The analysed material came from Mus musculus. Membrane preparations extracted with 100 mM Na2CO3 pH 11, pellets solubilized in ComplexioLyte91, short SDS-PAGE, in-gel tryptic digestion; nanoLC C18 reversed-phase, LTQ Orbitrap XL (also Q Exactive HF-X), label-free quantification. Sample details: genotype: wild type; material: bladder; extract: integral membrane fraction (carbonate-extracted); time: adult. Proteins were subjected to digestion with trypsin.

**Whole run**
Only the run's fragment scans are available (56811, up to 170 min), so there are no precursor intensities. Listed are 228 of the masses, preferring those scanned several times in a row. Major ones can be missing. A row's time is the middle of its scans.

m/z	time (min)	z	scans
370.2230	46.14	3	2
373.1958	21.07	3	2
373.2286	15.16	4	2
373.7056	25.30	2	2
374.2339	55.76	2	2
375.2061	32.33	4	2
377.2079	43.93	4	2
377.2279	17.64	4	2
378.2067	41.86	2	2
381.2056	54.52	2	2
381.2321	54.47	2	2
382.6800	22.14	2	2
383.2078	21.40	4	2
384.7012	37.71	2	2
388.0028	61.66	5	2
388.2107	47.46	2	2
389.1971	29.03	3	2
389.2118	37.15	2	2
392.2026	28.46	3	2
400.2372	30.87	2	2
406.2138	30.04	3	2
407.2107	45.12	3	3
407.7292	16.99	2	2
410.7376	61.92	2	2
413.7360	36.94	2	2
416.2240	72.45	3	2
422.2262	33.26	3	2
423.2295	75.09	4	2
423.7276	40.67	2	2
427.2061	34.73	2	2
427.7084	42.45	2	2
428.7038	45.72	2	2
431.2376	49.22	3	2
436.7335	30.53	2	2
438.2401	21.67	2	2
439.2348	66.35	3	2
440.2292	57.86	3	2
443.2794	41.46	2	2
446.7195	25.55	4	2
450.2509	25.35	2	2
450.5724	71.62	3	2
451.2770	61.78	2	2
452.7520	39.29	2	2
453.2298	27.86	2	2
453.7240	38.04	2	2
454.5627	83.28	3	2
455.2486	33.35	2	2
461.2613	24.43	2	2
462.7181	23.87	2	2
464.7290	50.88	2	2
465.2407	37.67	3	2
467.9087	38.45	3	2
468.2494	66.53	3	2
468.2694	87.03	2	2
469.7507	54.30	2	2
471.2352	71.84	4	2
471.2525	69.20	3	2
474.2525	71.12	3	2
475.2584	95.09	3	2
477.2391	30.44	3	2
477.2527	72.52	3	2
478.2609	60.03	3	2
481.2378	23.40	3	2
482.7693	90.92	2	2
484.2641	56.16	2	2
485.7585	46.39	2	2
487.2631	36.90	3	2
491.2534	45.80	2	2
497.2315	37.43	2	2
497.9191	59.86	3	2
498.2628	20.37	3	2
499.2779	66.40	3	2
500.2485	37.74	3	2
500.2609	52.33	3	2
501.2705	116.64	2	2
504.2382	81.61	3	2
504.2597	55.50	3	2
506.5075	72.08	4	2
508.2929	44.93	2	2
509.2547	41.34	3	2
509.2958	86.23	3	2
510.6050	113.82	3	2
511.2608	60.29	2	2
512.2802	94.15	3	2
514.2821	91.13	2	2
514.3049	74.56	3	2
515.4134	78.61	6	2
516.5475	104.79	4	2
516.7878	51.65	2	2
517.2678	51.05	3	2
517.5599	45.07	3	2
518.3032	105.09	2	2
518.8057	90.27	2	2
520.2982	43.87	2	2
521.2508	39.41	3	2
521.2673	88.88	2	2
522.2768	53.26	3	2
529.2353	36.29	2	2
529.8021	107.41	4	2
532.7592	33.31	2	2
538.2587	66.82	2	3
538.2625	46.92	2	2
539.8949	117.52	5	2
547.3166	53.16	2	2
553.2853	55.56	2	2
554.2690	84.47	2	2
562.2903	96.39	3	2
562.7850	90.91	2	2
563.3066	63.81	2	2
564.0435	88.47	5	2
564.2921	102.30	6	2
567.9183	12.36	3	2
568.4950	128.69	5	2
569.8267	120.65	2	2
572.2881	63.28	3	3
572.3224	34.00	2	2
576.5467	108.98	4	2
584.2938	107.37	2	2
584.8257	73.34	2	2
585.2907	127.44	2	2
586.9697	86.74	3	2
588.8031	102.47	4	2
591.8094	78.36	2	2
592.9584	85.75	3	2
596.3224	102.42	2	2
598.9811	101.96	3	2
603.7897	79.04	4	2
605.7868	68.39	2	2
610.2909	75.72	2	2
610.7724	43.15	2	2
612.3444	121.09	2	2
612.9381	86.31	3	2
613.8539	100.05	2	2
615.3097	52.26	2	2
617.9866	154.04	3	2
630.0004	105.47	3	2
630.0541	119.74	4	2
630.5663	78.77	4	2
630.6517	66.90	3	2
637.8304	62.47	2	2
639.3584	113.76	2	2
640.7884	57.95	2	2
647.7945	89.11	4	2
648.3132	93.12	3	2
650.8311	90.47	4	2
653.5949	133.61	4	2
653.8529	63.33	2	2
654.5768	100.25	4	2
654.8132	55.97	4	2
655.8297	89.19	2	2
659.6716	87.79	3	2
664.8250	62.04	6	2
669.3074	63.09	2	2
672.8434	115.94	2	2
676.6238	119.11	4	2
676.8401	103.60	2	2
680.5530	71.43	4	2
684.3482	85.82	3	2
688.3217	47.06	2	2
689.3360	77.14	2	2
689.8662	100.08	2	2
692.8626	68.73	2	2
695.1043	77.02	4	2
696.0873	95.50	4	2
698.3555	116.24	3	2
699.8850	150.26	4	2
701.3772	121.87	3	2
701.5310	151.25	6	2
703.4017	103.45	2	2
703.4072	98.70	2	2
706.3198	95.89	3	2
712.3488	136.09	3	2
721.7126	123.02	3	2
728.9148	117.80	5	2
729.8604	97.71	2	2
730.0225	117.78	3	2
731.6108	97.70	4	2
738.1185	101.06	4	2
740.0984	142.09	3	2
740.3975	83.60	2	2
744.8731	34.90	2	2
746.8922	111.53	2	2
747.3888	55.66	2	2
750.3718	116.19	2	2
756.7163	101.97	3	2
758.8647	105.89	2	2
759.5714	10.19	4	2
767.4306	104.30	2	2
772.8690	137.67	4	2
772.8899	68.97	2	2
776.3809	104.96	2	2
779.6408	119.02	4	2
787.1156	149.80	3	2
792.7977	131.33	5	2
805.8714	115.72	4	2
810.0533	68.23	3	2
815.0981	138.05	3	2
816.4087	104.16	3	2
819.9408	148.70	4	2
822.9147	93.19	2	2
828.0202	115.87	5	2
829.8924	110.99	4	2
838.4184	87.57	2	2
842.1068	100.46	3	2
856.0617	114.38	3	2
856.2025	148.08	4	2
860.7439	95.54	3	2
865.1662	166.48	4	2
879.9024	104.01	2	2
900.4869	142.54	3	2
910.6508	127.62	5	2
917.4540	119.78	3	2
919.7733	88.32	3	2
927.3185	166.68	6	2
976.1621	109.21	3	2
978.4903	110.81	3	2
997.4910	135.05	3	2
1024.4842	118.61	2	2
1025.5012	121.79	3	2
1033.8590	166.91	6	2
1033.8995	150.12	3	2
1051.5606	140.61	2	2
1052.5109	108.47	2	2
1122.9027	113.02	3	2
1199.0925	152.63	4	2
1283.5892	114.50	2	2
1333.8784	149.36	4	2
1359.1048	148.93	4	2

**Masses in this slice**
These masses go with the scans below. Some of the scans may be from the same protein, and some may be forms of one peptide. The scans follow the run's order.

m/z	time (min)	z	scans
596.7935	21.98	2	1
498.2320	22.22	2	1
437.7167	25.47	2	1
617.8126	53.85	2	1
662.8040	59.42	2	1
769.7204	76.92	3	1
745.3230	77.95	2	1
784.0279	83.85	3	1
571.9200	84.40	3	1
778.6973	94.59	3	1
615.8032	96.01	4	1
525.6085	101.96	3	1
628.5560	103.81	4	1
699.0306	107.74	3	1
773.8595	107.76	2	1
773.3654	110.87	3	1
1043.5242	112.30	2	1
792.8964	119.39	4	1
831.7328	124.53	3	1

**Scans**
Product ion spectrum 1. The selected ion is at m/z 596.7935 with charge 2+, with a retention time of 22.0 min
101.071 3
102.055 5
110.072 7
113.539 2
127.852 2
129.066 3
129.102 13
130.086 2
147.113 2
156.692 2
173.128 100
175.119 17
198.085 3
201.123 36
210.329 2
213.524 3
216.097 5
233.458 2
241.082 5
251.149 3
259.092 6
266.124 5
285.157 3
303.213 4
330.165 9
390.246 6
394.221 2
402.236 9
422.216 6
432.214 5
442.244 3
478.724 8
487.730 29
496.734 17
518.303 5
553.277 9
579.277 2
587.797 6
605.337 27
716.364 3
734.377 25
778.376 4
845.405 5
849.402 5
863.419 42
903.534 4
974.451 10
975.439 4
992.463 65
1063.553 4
Possible sequences: {"SLEEESQSKR": 0.99}
Interpreted peaks:
ion	m/z
y1	175.119
y2	303.213
y3	390.246
y4	518.303
y5	605.337
y6	734.377
y7	863.419
y7²⁺	432.214
y8	992.463
y8²⁺	496.734
y9²⁺	553.277
b2	201.123
b3	330.165
y6-H2O	716.364
y7-H2O	845.405
y8-H2O	974.451
y8-NH3	975.439
y8-H2O²⁺	487.730
a2	173.128
internal-SQ-H2O	198.085
internal-SQ	216.097
internal-EE-H2O	241.082
internal-EE	259.092
imm Q	101.071
imm E	102.055

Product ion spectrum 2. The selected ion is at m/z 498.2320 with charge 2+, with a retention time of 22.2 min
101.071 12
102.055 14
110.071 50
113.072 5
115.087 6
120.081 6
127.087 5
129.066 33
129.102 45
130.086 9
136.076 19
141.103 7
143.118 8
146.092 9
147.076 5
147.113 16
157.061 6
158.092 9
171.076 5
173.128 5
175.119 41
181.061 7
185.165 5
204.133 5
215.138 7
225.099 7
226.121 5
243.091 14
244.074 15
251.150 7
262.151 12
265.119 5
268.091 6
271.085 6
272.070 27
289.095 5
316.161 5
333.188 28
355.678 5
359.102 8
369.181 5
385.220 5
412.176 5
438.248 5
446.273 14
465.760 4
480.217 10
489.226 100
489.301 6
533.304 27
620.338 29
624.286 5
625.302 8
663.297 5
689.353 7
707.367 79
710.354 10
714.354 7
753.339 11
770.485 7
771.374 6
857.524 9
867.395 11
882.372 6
Possible sequences: {"QC[+57.0215]SSSLASR": 0.99}
Interpreted peaks:
ion	m/z
y1	175.119
y2	262.151
y3	333.188
y4	446.273
y5	533.304
y6	620.338
y7	707.367
y8	867.395
b2	289.095
y1-NH3	158.092
y3-NH3	316.161
y7-H2O	689.353
b2-H2O	271.085
b2-NH3	272.070
b3-NH3	359.102
a1	101.071
p-H2O²⁺	489.226

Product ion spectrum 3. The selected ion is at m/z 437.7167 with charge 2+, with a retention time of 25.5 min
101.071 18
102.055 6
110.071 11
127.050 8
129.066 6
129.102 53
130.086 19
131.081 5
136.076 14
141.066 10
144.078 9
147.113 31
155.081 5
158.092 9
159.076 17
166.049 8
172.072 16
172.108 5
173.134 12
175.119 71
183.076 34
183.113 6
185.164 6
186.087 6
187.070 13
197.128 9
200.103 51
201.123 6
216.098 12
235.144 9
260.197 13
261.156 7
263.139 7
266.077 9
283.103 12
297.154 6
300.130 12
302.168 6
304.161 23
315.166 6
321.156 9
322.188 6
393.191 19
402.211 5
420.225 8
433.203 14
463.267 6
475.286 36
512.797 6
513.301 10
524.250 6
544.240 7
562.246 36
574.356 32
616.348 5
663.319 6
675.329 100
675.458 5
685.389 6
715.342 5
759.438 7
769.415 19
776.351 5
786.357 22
Possible sequences: {"AQLEEER": 0.99}
Interpreted peaks:
ion	m/z
y1	175.119
y2	304.161
y3	433.203
y4	562.246
y5	675.329
b2	200.103
y1-NH3	158.092
y4-H2O	544.240
y6-NH3	786.357
y6-H2O²⁺	393.191
b2-NH3	183.076
a2	172.108
imm Q	101.071
imm E	102.055

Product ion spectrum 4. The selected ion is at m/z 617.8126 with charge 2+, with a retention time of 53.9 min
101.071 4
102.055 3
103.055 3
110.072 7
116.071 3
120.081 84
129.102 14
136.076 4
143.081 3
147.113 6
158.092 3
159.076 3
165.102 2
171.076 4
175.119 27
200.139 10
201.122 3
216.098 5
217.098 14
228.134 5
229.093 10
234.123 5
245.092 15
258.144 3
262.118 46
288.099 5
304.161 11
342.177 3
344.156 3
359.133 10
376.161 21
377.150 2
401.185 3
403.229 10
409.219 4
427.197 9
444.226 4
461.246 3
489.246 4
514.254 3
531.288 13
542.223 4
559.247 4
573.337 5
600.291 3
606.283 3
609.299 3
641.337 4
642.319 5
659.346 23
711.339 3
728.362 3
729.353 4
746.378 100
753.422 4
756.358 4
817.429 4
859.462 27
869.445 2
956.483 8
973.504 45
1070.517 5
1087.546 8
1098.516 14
Possible sequences: {"FNNLSQQVER": 0.99}
Interpreted peaks:
ion	m/z
y1	175.119
y2	304.161
y3	403.229
y4	531.288
y5	659.346
y6	746.378
y7	859.462
y8	973.504
y9	1087.546
b2	262.118
b3	376.161
b4	489.246
y1-NH3	158.092
y5-H2O	641.337
y5-NH3	642.319
y6-H2O	728.362
y6-NH3	729.353
y8-NH3	956.483
y9-NH3	1070.517
b2-NH3	245.092
b3-NH3	359.133
b5-NH3	559.247
a2	234.123
p-NH3²⁺	609.299
internal-NL-CO	200.139
internal-LS	201.122
internal-SQ	216.098
internal-NL	228.134
internal-NN	229.093
internal-NNL	342.177
internal-SQQ	344.156
imm Q	101.071
imm E	102.055
imm F	120.081

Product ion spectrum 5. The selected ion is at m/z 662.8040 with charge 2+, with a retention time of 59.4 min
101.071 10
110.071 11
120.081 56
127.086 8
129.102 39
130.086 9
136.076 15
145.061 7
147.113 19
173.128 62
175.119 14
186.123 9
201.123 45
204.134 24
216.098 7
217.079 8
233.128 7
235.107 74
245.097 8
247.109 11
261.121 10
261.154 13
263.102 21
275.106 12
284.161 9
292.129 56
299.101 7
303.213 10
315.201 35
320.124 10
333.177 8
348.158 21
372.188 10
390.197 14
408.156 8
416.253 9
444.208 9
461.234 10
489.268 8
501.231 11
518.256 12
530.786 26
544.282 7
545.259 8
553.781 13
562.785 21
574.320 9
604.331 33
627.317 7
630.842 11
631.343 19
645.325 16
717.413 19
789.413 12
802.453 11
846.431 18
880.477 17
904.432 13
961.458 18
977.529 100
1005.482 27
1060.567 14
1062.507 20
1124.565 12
Possible sequences: {"DFTDSQLQE[+57.0215]GK": 0.70}
Interpreted peaks:
ion	m/z
y1	147.113
y2	204.134
y3	390.197
y4	518.256
y5	631.343
y7	846.431
y8	961.458
y9	1062.507
b2	263.102
y1-H2O	129.102
y1-NH3	130.086
y2-H2O	186.123
y3-H2O	372.188
y4-NH3	501.231
a2	235.107
internal-DSQL	444.208
imm Q	101.071
imm F	120.081

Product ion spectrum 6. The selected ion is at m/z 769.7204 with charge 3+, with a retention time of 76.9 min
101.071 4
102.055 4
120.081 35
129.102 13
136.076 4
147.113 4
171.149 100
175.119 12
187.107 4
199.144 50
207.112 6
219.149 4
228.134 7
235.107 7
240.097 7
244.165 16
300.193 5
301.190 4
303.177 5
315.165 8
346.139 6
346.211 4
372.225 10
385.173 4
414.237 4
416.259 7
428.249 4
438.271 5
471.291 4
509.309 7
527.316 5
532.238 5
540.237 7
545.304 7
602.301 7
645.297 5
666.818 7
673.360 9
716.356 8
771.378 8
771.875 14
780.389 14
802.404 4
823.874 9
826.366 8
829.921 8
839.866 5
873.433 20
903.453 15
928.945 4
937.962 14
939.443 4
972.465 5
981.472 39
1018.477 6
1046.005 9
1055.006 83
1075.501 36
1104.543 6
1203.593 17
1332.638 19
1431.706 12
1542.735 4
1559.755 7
Possible sequences: {"VVFSESVQVEKGDTEQEIQR": 0.99}
Interpreted peaks:
ion	m/z
y1	175.119
y2	303.177
y3	416.259
y4	545.304
y5	673.360
y6	802.404
y7	903.453
y8	1018.477
y9	1075.501
y10	1203.593
y10²⁺	602.301
y11	1332.638
y11²⁺	666.818
y12	1431.706
y12²⁺	716.356
y13	1559.755
y13²⁺	780.389
y14²⁺	829.921
y15²⁺	873.433
y16²⁺	937.962
y17²⁺	981.472
y18²⁺	1055.006
b2	199.144
b3	346.211
y13-NH3	1542.735
y13-H2O²⁺	771.378
y13-NH3²⁺	771.875
y16-H2O²⁺	928.945
y17-H2O²⁺	972.465
y18-H2O²⁺	1046.005
a2	171.149
internal-SV	187.107
internal-FS-CO	207.112
internal-VQ	228.134
internal-FS	235.107
internal-SVQ	315.165
internal-SVQV	414.237
imm Q	101.071
imm E	102.055
imm F	120.081

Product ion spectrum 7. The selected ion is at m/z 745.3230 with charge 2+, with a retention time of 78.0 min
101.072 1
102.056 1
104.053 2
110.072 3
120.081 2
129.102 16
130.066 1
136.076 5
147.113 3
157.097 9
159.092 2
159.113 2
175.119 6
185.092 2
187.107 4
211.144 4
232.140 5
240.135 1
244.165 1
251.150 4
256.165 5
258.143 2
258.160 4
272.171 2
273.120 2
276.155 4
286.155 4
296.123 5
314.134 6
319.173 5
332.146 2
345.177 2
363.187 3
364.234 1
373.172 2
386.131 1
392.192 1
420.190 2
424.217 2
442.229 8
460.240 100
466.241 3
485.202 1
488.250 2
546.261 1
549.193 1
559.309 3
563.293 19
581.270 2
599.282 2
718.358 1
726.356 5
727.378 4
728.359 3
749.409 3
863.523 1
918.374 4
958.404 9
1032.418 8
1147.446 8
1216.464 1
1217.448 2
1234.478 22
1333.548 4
Possible sequences: no reliable match

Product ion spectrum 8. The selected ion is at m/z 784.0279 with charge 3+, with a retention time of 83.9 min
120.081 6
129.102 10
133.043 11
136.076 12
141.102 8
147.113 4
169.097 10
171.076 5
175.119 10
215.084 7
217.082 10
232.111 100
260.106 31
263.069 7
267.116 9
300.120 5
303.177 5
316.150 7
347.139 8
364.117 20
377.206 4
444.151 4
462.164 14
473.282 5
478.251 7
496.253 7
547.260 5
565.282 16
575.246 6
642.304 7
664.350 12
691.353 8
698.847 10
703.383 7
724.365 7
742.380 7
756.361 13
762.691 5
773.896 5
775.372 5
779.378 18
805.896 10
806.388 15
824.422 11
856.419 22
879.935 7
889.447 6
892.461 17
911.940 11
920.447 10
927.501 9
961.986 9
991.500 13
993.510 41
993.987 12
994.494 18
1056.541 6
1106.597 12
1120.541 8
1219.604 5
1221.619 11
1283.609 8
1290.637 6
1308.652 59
Possible sequences: {"TDM[+15.9949]FQTVDLYEGKDM[+15.9949]AAVQR": 0.99}
Interpreted peaks:
ion	m/z
y1	175.119
y2	303.177
y4	473.282
y6	691.353
y7	806.388
y9	991.500
y9²⁺	496.253
y10	1120.541
y11	1283.609
y11²⁺	642.304
y12²⁺	698.847
y13²⁺	756.361
y14²⁺	805.896
y15²⁺	856.419
y16²⁺	920.447
y17²⁺	993.987
b2	217.082
b3	364.117
y7-CH4SO	742.380
y9-CH4SO	927.501
y10-CH4SO	1056.541
y11-CH4SO	1219.604
y13-CH4SO²⁺	724.365
y14-CH4SO²⁺	773.896
y15-CH4SO²⁺	824.422
y16-NH3²⁺	911.940
y17-CH4SO²⁺	961.986
b3-CH4SO	300.120
p-CH4SO³⁺	762.691
internal-TVD	316.150
imm F	120.081
imm Y	136.076
y17²⁺ isotope	994.494
Probably mixed in: C[+57.0215]VSDLTLDVSTTEK (2+), giving y1 147.113, b2 260.106, b3 347.139, b4 462.164, y4 478.251, y5 565.282, b5 575.246, y6 664.350, y7 779.378, y8 892.461, y9 993.510, y10 1106.597, y11 1221.619, y12 1308.652

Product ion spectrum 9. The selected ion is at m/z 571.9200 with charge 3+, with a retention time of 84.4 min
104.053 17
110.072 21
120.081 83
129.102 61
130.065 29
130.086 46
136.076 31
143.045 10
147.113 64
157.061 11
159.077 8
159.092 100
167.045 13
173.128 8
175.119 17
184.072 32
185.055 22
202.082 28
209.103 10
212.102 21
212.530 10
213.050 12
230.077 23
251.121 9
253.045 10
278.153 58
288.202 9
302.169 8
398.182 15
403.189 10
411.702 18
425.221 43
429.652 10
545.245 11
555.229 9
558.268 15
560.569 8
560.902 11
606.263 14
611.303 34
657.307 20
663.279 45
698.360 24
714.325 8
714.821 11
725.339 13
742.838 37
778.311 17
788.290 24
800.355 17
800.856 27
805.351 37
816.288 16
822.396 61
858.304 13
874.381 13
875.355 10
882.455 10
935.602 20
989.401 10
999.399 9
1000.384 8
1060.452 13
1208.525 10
Possible sequences: {"NDGNYRGDPNWFMK": 0.99}
Interpreted peaks:
ion	m/z
y1	147.113
y2	278.153
y3	425.221
y4	611.303
y5	725.339
y6	822.396
y6²⁺	411.702
y10²⁺	657.307
y11²⁺	714.325
y12²⁺	742.838
y13²⁺	800.355
b2	230.077
b9	989.401
y1-H2O	129.102
y1-NH3	130.086
y6-NH3²⁺	403.189
b2-NH3	213.050
a2	202.082
internal-PN	212.102
internal-PNW	398.182
imm M	104.053
imm F	120.081
imm Y	136.076
imm W	159.092
y11²⁺ isotope	714.821
y13²⁺ isotope	800.856

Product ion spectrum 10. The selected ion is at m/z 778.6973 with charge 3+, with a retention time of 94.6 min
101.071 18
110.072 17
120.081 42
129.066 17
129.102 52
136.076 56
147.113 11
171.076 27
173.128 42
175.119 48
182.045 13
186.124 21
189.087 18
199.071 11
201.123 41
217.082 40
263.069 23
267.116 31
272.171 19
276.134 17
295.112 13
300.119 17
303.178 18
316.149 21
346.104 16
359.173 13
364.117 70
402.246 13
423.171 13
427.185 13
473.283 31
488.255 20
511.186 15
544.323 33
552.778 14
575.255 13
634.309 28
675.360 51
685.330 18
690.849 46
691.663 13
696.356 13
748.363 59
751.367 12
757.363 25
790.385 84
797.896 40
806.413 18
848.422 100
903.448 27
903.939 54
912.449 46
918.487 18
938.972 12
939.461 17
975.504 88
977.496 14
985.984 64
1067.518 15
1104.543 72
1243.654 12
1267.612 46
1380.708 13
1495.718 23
Relative to scan 8, the neutral mass is about 15.99 Da lighter. Shared peaks include scan 8's b2, b3, y1, y2 and y4. Shifted by that mass, divided by the ion's charge: scan 8's y6 to 675.360, y7 to 790.385, y9 to 975.504, y9²⁺ to 488.255, y10 to 1104.543.
Possible sequences: {"TDM[+15.9949]FQTVDLYEGKDMAAVQR": 0.99}
Interpreted peaks:
ion	m/z
y1	175.119
y2	303.178
y3	402.246
y4	473.283
y5	544.323
y6	675.360
y7	790.385
y8	918.487
y9	975.504
y9²⁺	488.255
y10	1104.543
y10²⁺	552.778
y11	1267.612
y11²⁺	634.309
y12²⁺	690.849
y13	1495.718
y13²⁺	748.363
y14²⁺	797.896
y15²⁺	848.422
y16²⁺	912.449
y17²⁺	985.984
b2	217.082
b3	364.117
b4	511.186
y16-H2O²⁺	903.448
y16-NH3²⁺	903.939
b2-H2O	199.071
b3-CH4SO	300.119
b3-H2O	346.104
a2	189.087
p-CH4SO³⁺	757.363
internal-TV-CO	173.128
internal-GK	186.124
internal-TV	201.123
internal-DM[+15.9949]	263.069
internal-M[+15.9949]F-CO	267.116
internal-FQ	276.134
internal-M[+15.9949]F	295.112
internal-TVD	316.149
internal-M[+15.9949]FQ	423.171
imm Q	101.071
imm F	120.081
imm Y	136.076

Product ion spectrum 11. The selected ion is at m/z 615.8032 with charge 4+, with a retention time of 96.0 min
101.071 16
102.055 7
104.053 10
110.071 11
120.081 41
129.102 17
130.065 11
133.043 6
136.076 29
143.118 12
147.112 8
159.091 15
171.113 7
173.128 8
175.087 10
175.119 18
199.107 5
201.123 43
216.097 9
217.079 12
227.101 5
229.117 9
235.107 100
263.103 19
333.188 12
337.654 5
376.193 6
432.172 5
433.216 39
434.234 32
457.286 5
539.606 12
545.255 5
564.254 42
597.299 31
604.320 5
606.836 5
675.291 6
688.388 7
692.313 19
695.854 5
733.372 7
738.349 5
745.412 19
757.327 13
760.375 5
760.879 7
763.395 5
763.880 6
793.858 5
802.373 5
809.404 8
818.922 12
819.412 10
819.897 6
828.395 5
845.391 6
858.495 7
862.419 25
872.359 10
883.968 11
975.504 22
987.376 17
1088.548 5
Possible sequences: {"DFTDSQLQEGKHVIGLQMGSNR": 0.99}
Interpreted peaks:
ion	m/z
y1	175.119
y3	376.193
y4	433.216
y5	564.254
y6	692.313
y8	862.419
y9	975.504
y14²⁺	763.395
y16²⁺	883.968
y20³⁺	733.372
b2	263.103
b15²⁺	828.395
y6-NH3	675.291
y6-H2O²⁺	337.654
y8-NH3	845.391
b15-NH3²⁺	819.897
a2	235.107
internal-IG-CO	143.118
internal-IG	171.113
internal-SQ	216.097
internal-TDSQ	432.172
imm Q	101.071
imm E	102.055
imm M	104.053
imm H	110.071
imm F	120.081

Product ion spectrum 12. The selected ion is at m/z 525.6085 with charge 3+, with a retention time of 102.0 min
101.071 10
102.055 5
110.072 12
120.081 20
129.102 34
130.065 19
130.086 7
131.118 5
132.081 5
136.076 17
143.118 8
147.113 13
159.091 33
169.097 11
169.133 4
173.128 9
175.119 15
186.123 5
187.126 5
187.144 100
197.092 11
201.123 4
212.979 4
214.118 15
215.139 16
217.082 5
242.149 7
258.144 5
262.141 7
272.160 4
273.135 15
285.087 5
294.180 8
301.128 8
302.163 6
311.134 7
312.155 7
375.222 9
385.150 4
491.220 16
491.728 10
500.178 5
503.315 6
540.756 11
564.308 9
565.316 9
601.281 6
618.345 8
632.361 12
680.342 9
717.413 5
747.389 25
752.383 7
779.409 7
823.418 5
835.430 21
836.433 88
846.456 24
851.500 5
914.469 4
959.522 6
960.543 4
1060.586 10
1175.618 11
Possible sequences: {"VNWDTLVDEKLDK": 0.99}
Interpreted peaks:
ion	m/z
y1	147.113
y2	262.141
y3	375.222
y4	503.315
y5	632.361
y6	747.389
y7	846.456
y9	1060.586
y10	1175.618
b2	214.118
y1-H2O	129.102
y1-NH3	130.086
b2-NH3	197.092
a2	186.123
imm E	102.055
imm W	159.091

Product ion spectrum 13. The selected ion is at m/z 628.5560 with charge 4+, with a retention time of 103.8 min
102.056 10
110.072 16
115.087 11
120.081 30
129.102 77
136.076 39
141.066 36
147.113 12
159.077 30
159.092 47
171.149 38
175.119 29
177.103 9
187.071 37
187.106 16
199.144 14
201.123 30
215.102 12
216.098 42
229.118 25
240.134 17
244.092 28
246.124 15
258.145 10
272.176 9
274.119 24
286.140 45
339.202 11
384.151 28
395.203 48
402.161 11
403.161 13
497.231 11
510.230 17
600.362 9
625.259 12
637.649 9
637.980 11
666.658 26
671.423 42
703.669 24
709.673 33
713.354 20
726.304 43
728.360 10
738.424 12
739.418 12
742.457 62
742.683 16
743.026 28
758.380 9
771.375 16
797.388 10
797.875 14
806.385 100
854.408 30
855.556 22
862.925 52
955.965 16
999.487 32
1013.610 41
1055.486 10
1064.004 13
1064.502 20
Possible sequences: {"ADVVESWIGEKENSLKTDDYGR": 0.99}
Interpreted peaks:
ion	m/z
y1	175.119
y3	395.203
y4	510.230
y5	625.259
y6	726.304
y7	854.408
y12²⁺	713.354
y14²⁺	806.385
y15²⁺	862.925
y16²⁺	955.965
y16³⁺	637.649
y17²⁺	999.487
y17³⁺	666.658
y18²⁺	1064.004
y18³⁺	709.673
b2	187.071
b3	286.140
y14-H2O²⁺	797.388
y14-NH3²⁺	797.875
y18-NH3²⁺	1055.486
a2	159.077
a3	258.145
internal-VV-CO	171.149
internal-DV-CO	187.106
internal-VV	199.144
internal-SL	201.123
internal-DV	215.102
internal-EN-CO	216.098
internal-VE	229.118
internal-EN	244.092
internal-SW-CO	246.124
internal-SW	274.119
internal-ESW	403.161
imm E	102.056
imm Y	136.076
imm W	159.092
y16³⁺ isotope	637.980
y18²⁺ isotope	1064.502

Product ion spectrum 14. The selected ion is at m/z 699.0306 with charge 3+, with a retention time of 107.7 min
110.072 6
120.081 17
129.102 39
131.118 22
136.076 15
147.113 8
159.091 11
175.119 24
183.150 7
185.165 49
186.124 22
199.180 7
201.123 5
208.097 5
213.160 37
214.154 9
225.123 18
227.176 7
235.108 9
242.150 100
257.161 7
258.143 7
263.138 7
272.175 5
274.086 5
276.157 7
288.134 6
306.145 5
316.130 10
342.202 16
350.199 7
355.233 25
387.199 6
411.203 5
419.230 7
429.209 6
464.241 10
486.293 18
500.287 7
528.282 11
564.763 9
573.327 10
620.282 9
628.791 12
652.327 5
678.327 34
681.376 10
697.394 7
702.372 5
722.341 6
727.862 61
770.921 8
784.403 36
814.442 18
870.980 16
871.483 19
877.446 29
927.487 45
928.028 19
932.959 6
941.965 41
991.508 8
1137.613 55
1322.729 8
Possible sequences: {"LVEWIVVQC[+57.0215]GPDVGRPDR": 0.99}
Interpreted peaks:
ion	m/z
y1	175.119
y3	387.199
y6²⁺	350.199
y10²⁺	564.763
y11²⁺	628.791
y12²⁺	678.327
y13²⁺	727.862
y14²⁺	784.403
y15²⁺	877.446
y16²⁺	941.965
y17²⁺	991.508
b2	213.160
b3	342.202
b4	528.282
y6-H2O	681.376
y11-NH3²⁺	620.282
y16-H2O²⁺	932.959
a2	185.165
a4	500.287
imm W	159.091
Probably mixed in: IQILSFAGKPLPQESPIEK (3+), giving y1 147.113, b2 242.150, y2 276.157, b3 355.233, y4 486.293, y5 573.327, y10 1137.613, y12 1322.729

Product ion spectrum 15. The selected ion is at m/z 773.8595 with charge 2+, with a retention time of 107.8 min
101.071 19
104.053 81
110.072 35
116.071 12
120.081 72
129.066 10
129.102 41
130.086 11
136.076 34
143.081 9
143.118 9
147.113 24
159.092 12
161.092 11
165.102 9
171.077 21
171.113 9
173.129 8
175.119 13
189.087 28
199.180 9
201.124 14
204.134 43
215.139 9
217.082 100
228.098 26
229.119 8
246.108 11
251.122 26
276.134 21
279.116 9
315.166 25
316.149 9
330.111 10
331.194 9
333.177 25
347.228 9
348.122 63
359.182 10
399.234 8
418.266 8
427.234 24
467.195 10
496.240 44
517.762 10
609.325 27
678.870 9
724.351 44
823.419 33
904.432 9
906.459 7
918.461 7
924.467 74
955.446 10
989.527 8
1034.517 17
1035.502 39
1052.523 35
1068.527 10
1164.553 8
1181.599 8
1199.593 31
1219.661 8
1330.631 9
Possible sequences: {"TDMFQTVDLYEGK": 0.99}
Interpreted peaks:
ion	m/z
y1	147.113
y2	204.134
y3	333.177
y4	496.240
y5	609.325
y6	724.351
y7	823.419
y8	924.467
y9	1052.523
y10	1199.593
y11	1330.631
b2	217.082
b3	348.122
y1-H2O	129.102
y1-NH3	130.086
y3-H2O	315.166
y3-NH3	316.149
y8-H2O	906.459
y9-H2O	1034.517
y9-NH3	1035.502
y9-H2O²⁺	517.762
b3-H2O	330.111
a2	189.087
internal-TV-CO	173.129
internal-TV	201.124
internal-DL	229.119
internal-MF-CO	251.122
internal-FQ	276.134
internal-MF	279.116
imm Q	101.071
imm M	104.053
imm F	120.081
imm Y	136.076

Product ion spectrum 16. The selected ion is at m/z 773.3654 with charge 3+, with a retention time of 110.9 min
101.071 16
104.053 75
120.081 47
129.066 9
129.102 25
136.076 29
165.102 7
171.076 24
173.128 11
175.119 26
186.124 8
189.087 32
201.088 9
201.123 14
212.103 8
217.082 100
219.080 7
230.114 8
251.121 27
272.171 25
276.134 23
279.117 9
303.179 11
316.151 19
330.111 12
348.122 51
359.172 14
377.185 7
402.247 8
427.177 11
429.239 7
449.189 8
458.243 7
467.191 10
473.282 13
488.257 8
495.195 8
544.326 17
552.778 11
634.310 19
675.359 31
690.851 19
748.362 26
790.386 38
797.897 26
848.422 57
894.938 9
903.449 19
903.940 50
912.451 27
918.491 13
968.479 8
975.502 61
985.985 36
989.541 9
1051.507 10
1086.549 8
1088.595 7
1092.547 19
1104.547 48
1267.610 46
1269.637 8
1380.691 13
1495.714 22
Against scan 10, the neutral mass is about 16.00 Da lighter. Recurring here: that scan's y11²⁺, y12²⁺, y13, y13²⁺, y14²⁺, y15²⁺, y16²⁺ and y17²⁺. Shifted by that mass: scan 10's b3 to 348.122, b4 to 495.195.
Possible sequences: {"TDMFQTVDLYEGKDMAAVQR": 0.99}
Interpreted peaks:
ion	m/z
y1	175.119
y2	303.179
y3	402.247
y4	473.282
y5	544.326
y6	675.359
y7	790.386
y8	918.491
y9	975.502
y9²⁺	488.257
y10	1104.547
y10²⁺	552.778
y11	1267.610
y11²⁺	634.310
y12	1380.691
y12²⁺	690.851
y13	1495.714
y13²⁺	748.362
y14²⁺	797.897
y15²⁺	848.422
y16²⁺	912.451
y17²⁺	985.985
y18²⁺	1051.507
b2	217.082
b3	348.122
b4	495.195
y16-H2O²⁺	903.449
y16-NH3²⁺	903.940
b3-H2O	330.111
a2	189.087
internal-TV-CO	173.128
internal-GK	186.124
internal-TV	201.123
internal-QT-H2O	212.103
internal-QT	230.114
internal-MF-CO	251.121
internal-FQ	276.134
internal-MF	279.117
internal-TVD	316.151
imm Q	101.071
imm M	104.053
imm F	120.081
imm Y	136.076

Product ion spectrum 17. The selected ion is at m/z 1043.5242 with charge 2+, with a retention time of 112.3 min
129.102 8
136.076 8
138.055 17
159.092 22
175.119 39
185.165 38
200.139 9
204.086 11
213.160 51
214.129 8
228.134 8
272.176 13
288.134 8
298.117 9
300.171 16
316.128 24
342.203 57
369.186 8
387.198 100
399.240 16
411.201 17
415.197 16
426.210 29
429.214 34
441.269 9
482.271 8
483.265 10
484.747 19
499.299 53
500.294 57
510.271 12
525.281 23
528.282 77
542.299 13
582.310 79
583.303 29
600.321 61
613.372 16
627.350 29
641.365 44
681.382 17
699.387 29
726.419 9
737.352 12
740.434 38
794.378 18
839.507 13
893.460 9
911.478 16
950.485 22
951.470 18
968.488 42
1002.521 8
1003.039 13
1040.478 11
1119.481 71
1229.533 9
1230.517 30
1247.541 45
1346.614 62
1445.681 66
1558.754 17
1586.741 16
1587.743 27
Compared with scan 14, the neutral mass is about 9.04 Da lighter. The peaks in common include that scan's b2, b3, b4, y1 and y3.
Possible sequences: {"LVEWIVVQC[+47.9847]GPDVGRPDR": 0.90}
Interpreted peaks:
ion	m/z
y1	175.119
y3	387.198
y5	600.321
y6	699.387
y8	911.478
y9	968.488
y9²⁺	484.747
y10	1119.481
y11	1247.541
y12	1346.614
y13	1445.681
y14	1558.754
b2	213.160
b3	342.203
b4	528.282
b5	641.365
b6	740.434
b7	839.507
y3-H2O	369.186
y5-H2O	582.310
y6-H2O	681.382
y8-H2O	893.460
y9-H2O	950.485
y9-NH3	951.470
y11-H2O	1229.533
y11-NH3	1230.517
b4-H2O	510.271
a2	185.165
a5	613.372
internal-VQ-CO	200.139
internal-GR	214.129
internal-VQ	228.134
internal-WI-CO	272.176
internal-EW-CO	288.134
internal-EW-H2O	298.117
internal-WI	300.171
internal-EW	316.128
internal-WIV	399.240
internal-EWI-H2O	411.201
internal-VEW	415.197
internal-GRPD	426.210
internal-EWI	429.214
internal-PDVGR	525.281
imm W	159.092

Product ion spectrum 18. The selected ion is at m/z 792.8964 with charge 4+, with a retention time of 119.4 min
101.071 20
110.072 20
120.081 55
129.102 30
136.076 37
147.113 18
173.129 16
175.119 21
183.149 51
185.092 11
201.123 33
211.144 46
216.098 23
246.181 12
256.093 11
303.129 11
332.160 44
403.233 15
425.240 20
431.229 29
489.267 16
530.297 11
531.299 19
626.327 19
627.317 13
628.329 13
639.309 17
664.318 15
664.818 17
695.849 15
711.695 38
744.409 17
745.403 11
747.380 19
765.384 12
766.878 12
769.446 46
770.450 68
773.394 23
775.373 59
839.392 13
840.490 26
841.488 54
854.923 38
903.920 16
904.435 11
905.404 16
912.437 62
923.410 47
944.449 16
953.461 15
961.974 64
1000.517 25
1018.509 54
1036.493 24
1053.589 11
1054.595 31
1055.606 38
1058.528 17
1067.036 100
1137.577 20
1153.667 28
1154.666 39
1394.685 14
Possible sequences: {"LSSQSFGTDLPLVDSQVEQHNIFHNEVK": 0.99}
Interpreted peaks:
ion	m/z
y1	147.113
y2	246.181
y4	489.267
y5	626.327
y6	773.394
y8	1000.517
y9	1137.577
y11	1394.685
y12²⁺	747.380
y14²⁺	854.923
y15²⁺	912.437
y16²⁺	961.974
y17²⁺	1018.509
y18²⁺	1067.036
y18³⁺	711.695
b2	201.123
b9	923.410
b10	1036.493
y1-H2O	129.102
y15-NH3²⁺	903.920
y16-NH3²⁺	953.461
y18-NH3²⁺	1058.528
b9-H2O	905.404
a2	173.129
internal-LP-CO	183.149
internal-LP	211.144
internal-SQ	216.098
internal-SSQ	303.129
internal-PLVD	425.240
imm Q	101.071
imm H	110.072
imm F	120.081
Probably mixed in: SPFVVNVAPPLDLSK (2+), giving b2 185.092, b3 332.160, b4 431.229, b5 530.297, y7 769.446, y10 1053.589

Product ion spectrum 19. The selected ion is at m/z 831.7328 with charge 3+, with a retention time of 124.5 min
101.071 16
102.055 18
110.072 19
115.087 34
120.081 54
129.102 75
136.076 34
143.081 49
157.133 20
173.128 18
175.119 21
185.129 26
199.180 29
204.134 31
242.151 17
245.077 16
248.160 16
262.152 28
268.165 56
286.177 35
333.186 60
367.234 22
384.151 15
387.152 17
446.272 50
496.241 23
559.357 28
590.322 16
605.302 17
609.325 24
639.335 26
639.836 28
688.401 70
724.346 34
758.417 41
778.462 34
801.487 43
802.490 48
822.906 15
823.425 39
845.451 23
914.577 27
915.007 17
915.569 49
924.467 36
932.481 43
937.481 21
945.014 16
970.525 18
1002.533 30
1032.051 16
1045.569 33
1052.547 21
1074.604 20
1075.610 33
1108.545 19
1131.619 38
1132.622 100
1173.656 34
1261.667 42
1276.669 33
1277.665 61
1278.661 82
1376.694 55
Relative to scan 15, the neutral mass is about 946.47 Da heavier. Recurring here: that scan's y2, y4, y5, y6, y7 and y8.
Possible sequences: {"AAEDYGVIKTDMFQTVDLYEGK": 0.90}
Interpreted peaks:
ion	m/z
y2	204.134
y4	496.241
y5	609.325
y6	724.346
y7	823.425
y8	924.467
b2	143.081
b4	387.152
y1-H2O	129.102
a2	115.087
imm Q	101.071
imm E	102.055
imm F	120.081
imm Y	136.076
Probably mixed in: GAGTDEGC[+57.0215]LIEILASR (2+), giving y1 175.119, y2 262.152, y3 333.186, y4 446.272, y5 559.357, y6 688.401, y7 801.487, y9 1074.604, y10 1131.619

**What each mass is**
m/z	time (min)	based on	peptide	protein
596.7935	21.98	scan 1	SLEEESQSKR	Ppl
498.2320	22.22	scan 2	QC[+57.0215]SSSLASR	Ppl
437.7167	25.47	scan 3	AQLEEER	Ppl (or a close relative)
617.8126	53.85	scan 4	FNNLSQQVER	Ppl
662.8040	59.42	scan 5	DFTDSQLQE[+57.0215]GK (uncertain)	Tagln, if the peptide is right
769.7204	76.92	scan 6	VVFSESVQVEKGDTEQEIQR	Ppl
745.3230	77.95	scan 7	not assigned	-
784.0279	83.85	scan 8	TDM[+15.9949]FQTVDLYEGKDM[+15.9949]AAVQR	Tagln
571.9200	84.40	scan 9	NDGNYRGDPNWFMK	Tagln
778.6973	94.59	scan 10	TDM[+15.9949]FQTVDLYEGKDMAAVQR	Tagln
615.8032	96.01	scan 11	DFTDSQLQEGKHVIGLQMGSNR	Tagln
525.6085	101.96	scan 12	VNWDTLVDEKLDK	Ppl
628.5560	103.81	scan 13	ADVVESWIGEKENSLKTDDYGR	Sptan1
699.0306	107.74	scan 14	LVEWIVVQC[+57.0215]GPDVGRPDR	Tagln
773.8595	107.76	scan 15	TDMFQTVDLYEGK	Tagln
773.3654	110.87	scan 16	TDMFQTVDLYEGKDMAAVQR	Tagln
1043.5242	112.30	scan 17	LVEWIVVQC[+47.9847]GPDVGRPDR	Tagln
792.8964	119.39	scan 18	LSSQSFGTDLPLVDSQVEQHNIFHNEVK	Ppl
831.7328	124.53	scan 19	AAEDYGVIKTDMFQTVDLYEGK	Tagln

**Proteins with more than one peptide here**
- Scans 1, 2, 3, 4, 6, 12 and 18: 7 peptides of Periplakin (Ppl, Q9R269). These scans cover residues 136-176, 679-687, 709-718, 1463-1469, 1498-1517 and 1521-1530 of its 1755 residues. 1 of the peptides could also come from a close relative.
- Scans 8, 9, 10, 11, 14, 15, 16, 17 and 19: 6 peptides of Transgelin (Tagln, P37804). These scans cover residues 30-47, 100-128, 141-154 and 162-183 of its 201 residues. Scan 5 may belong here too.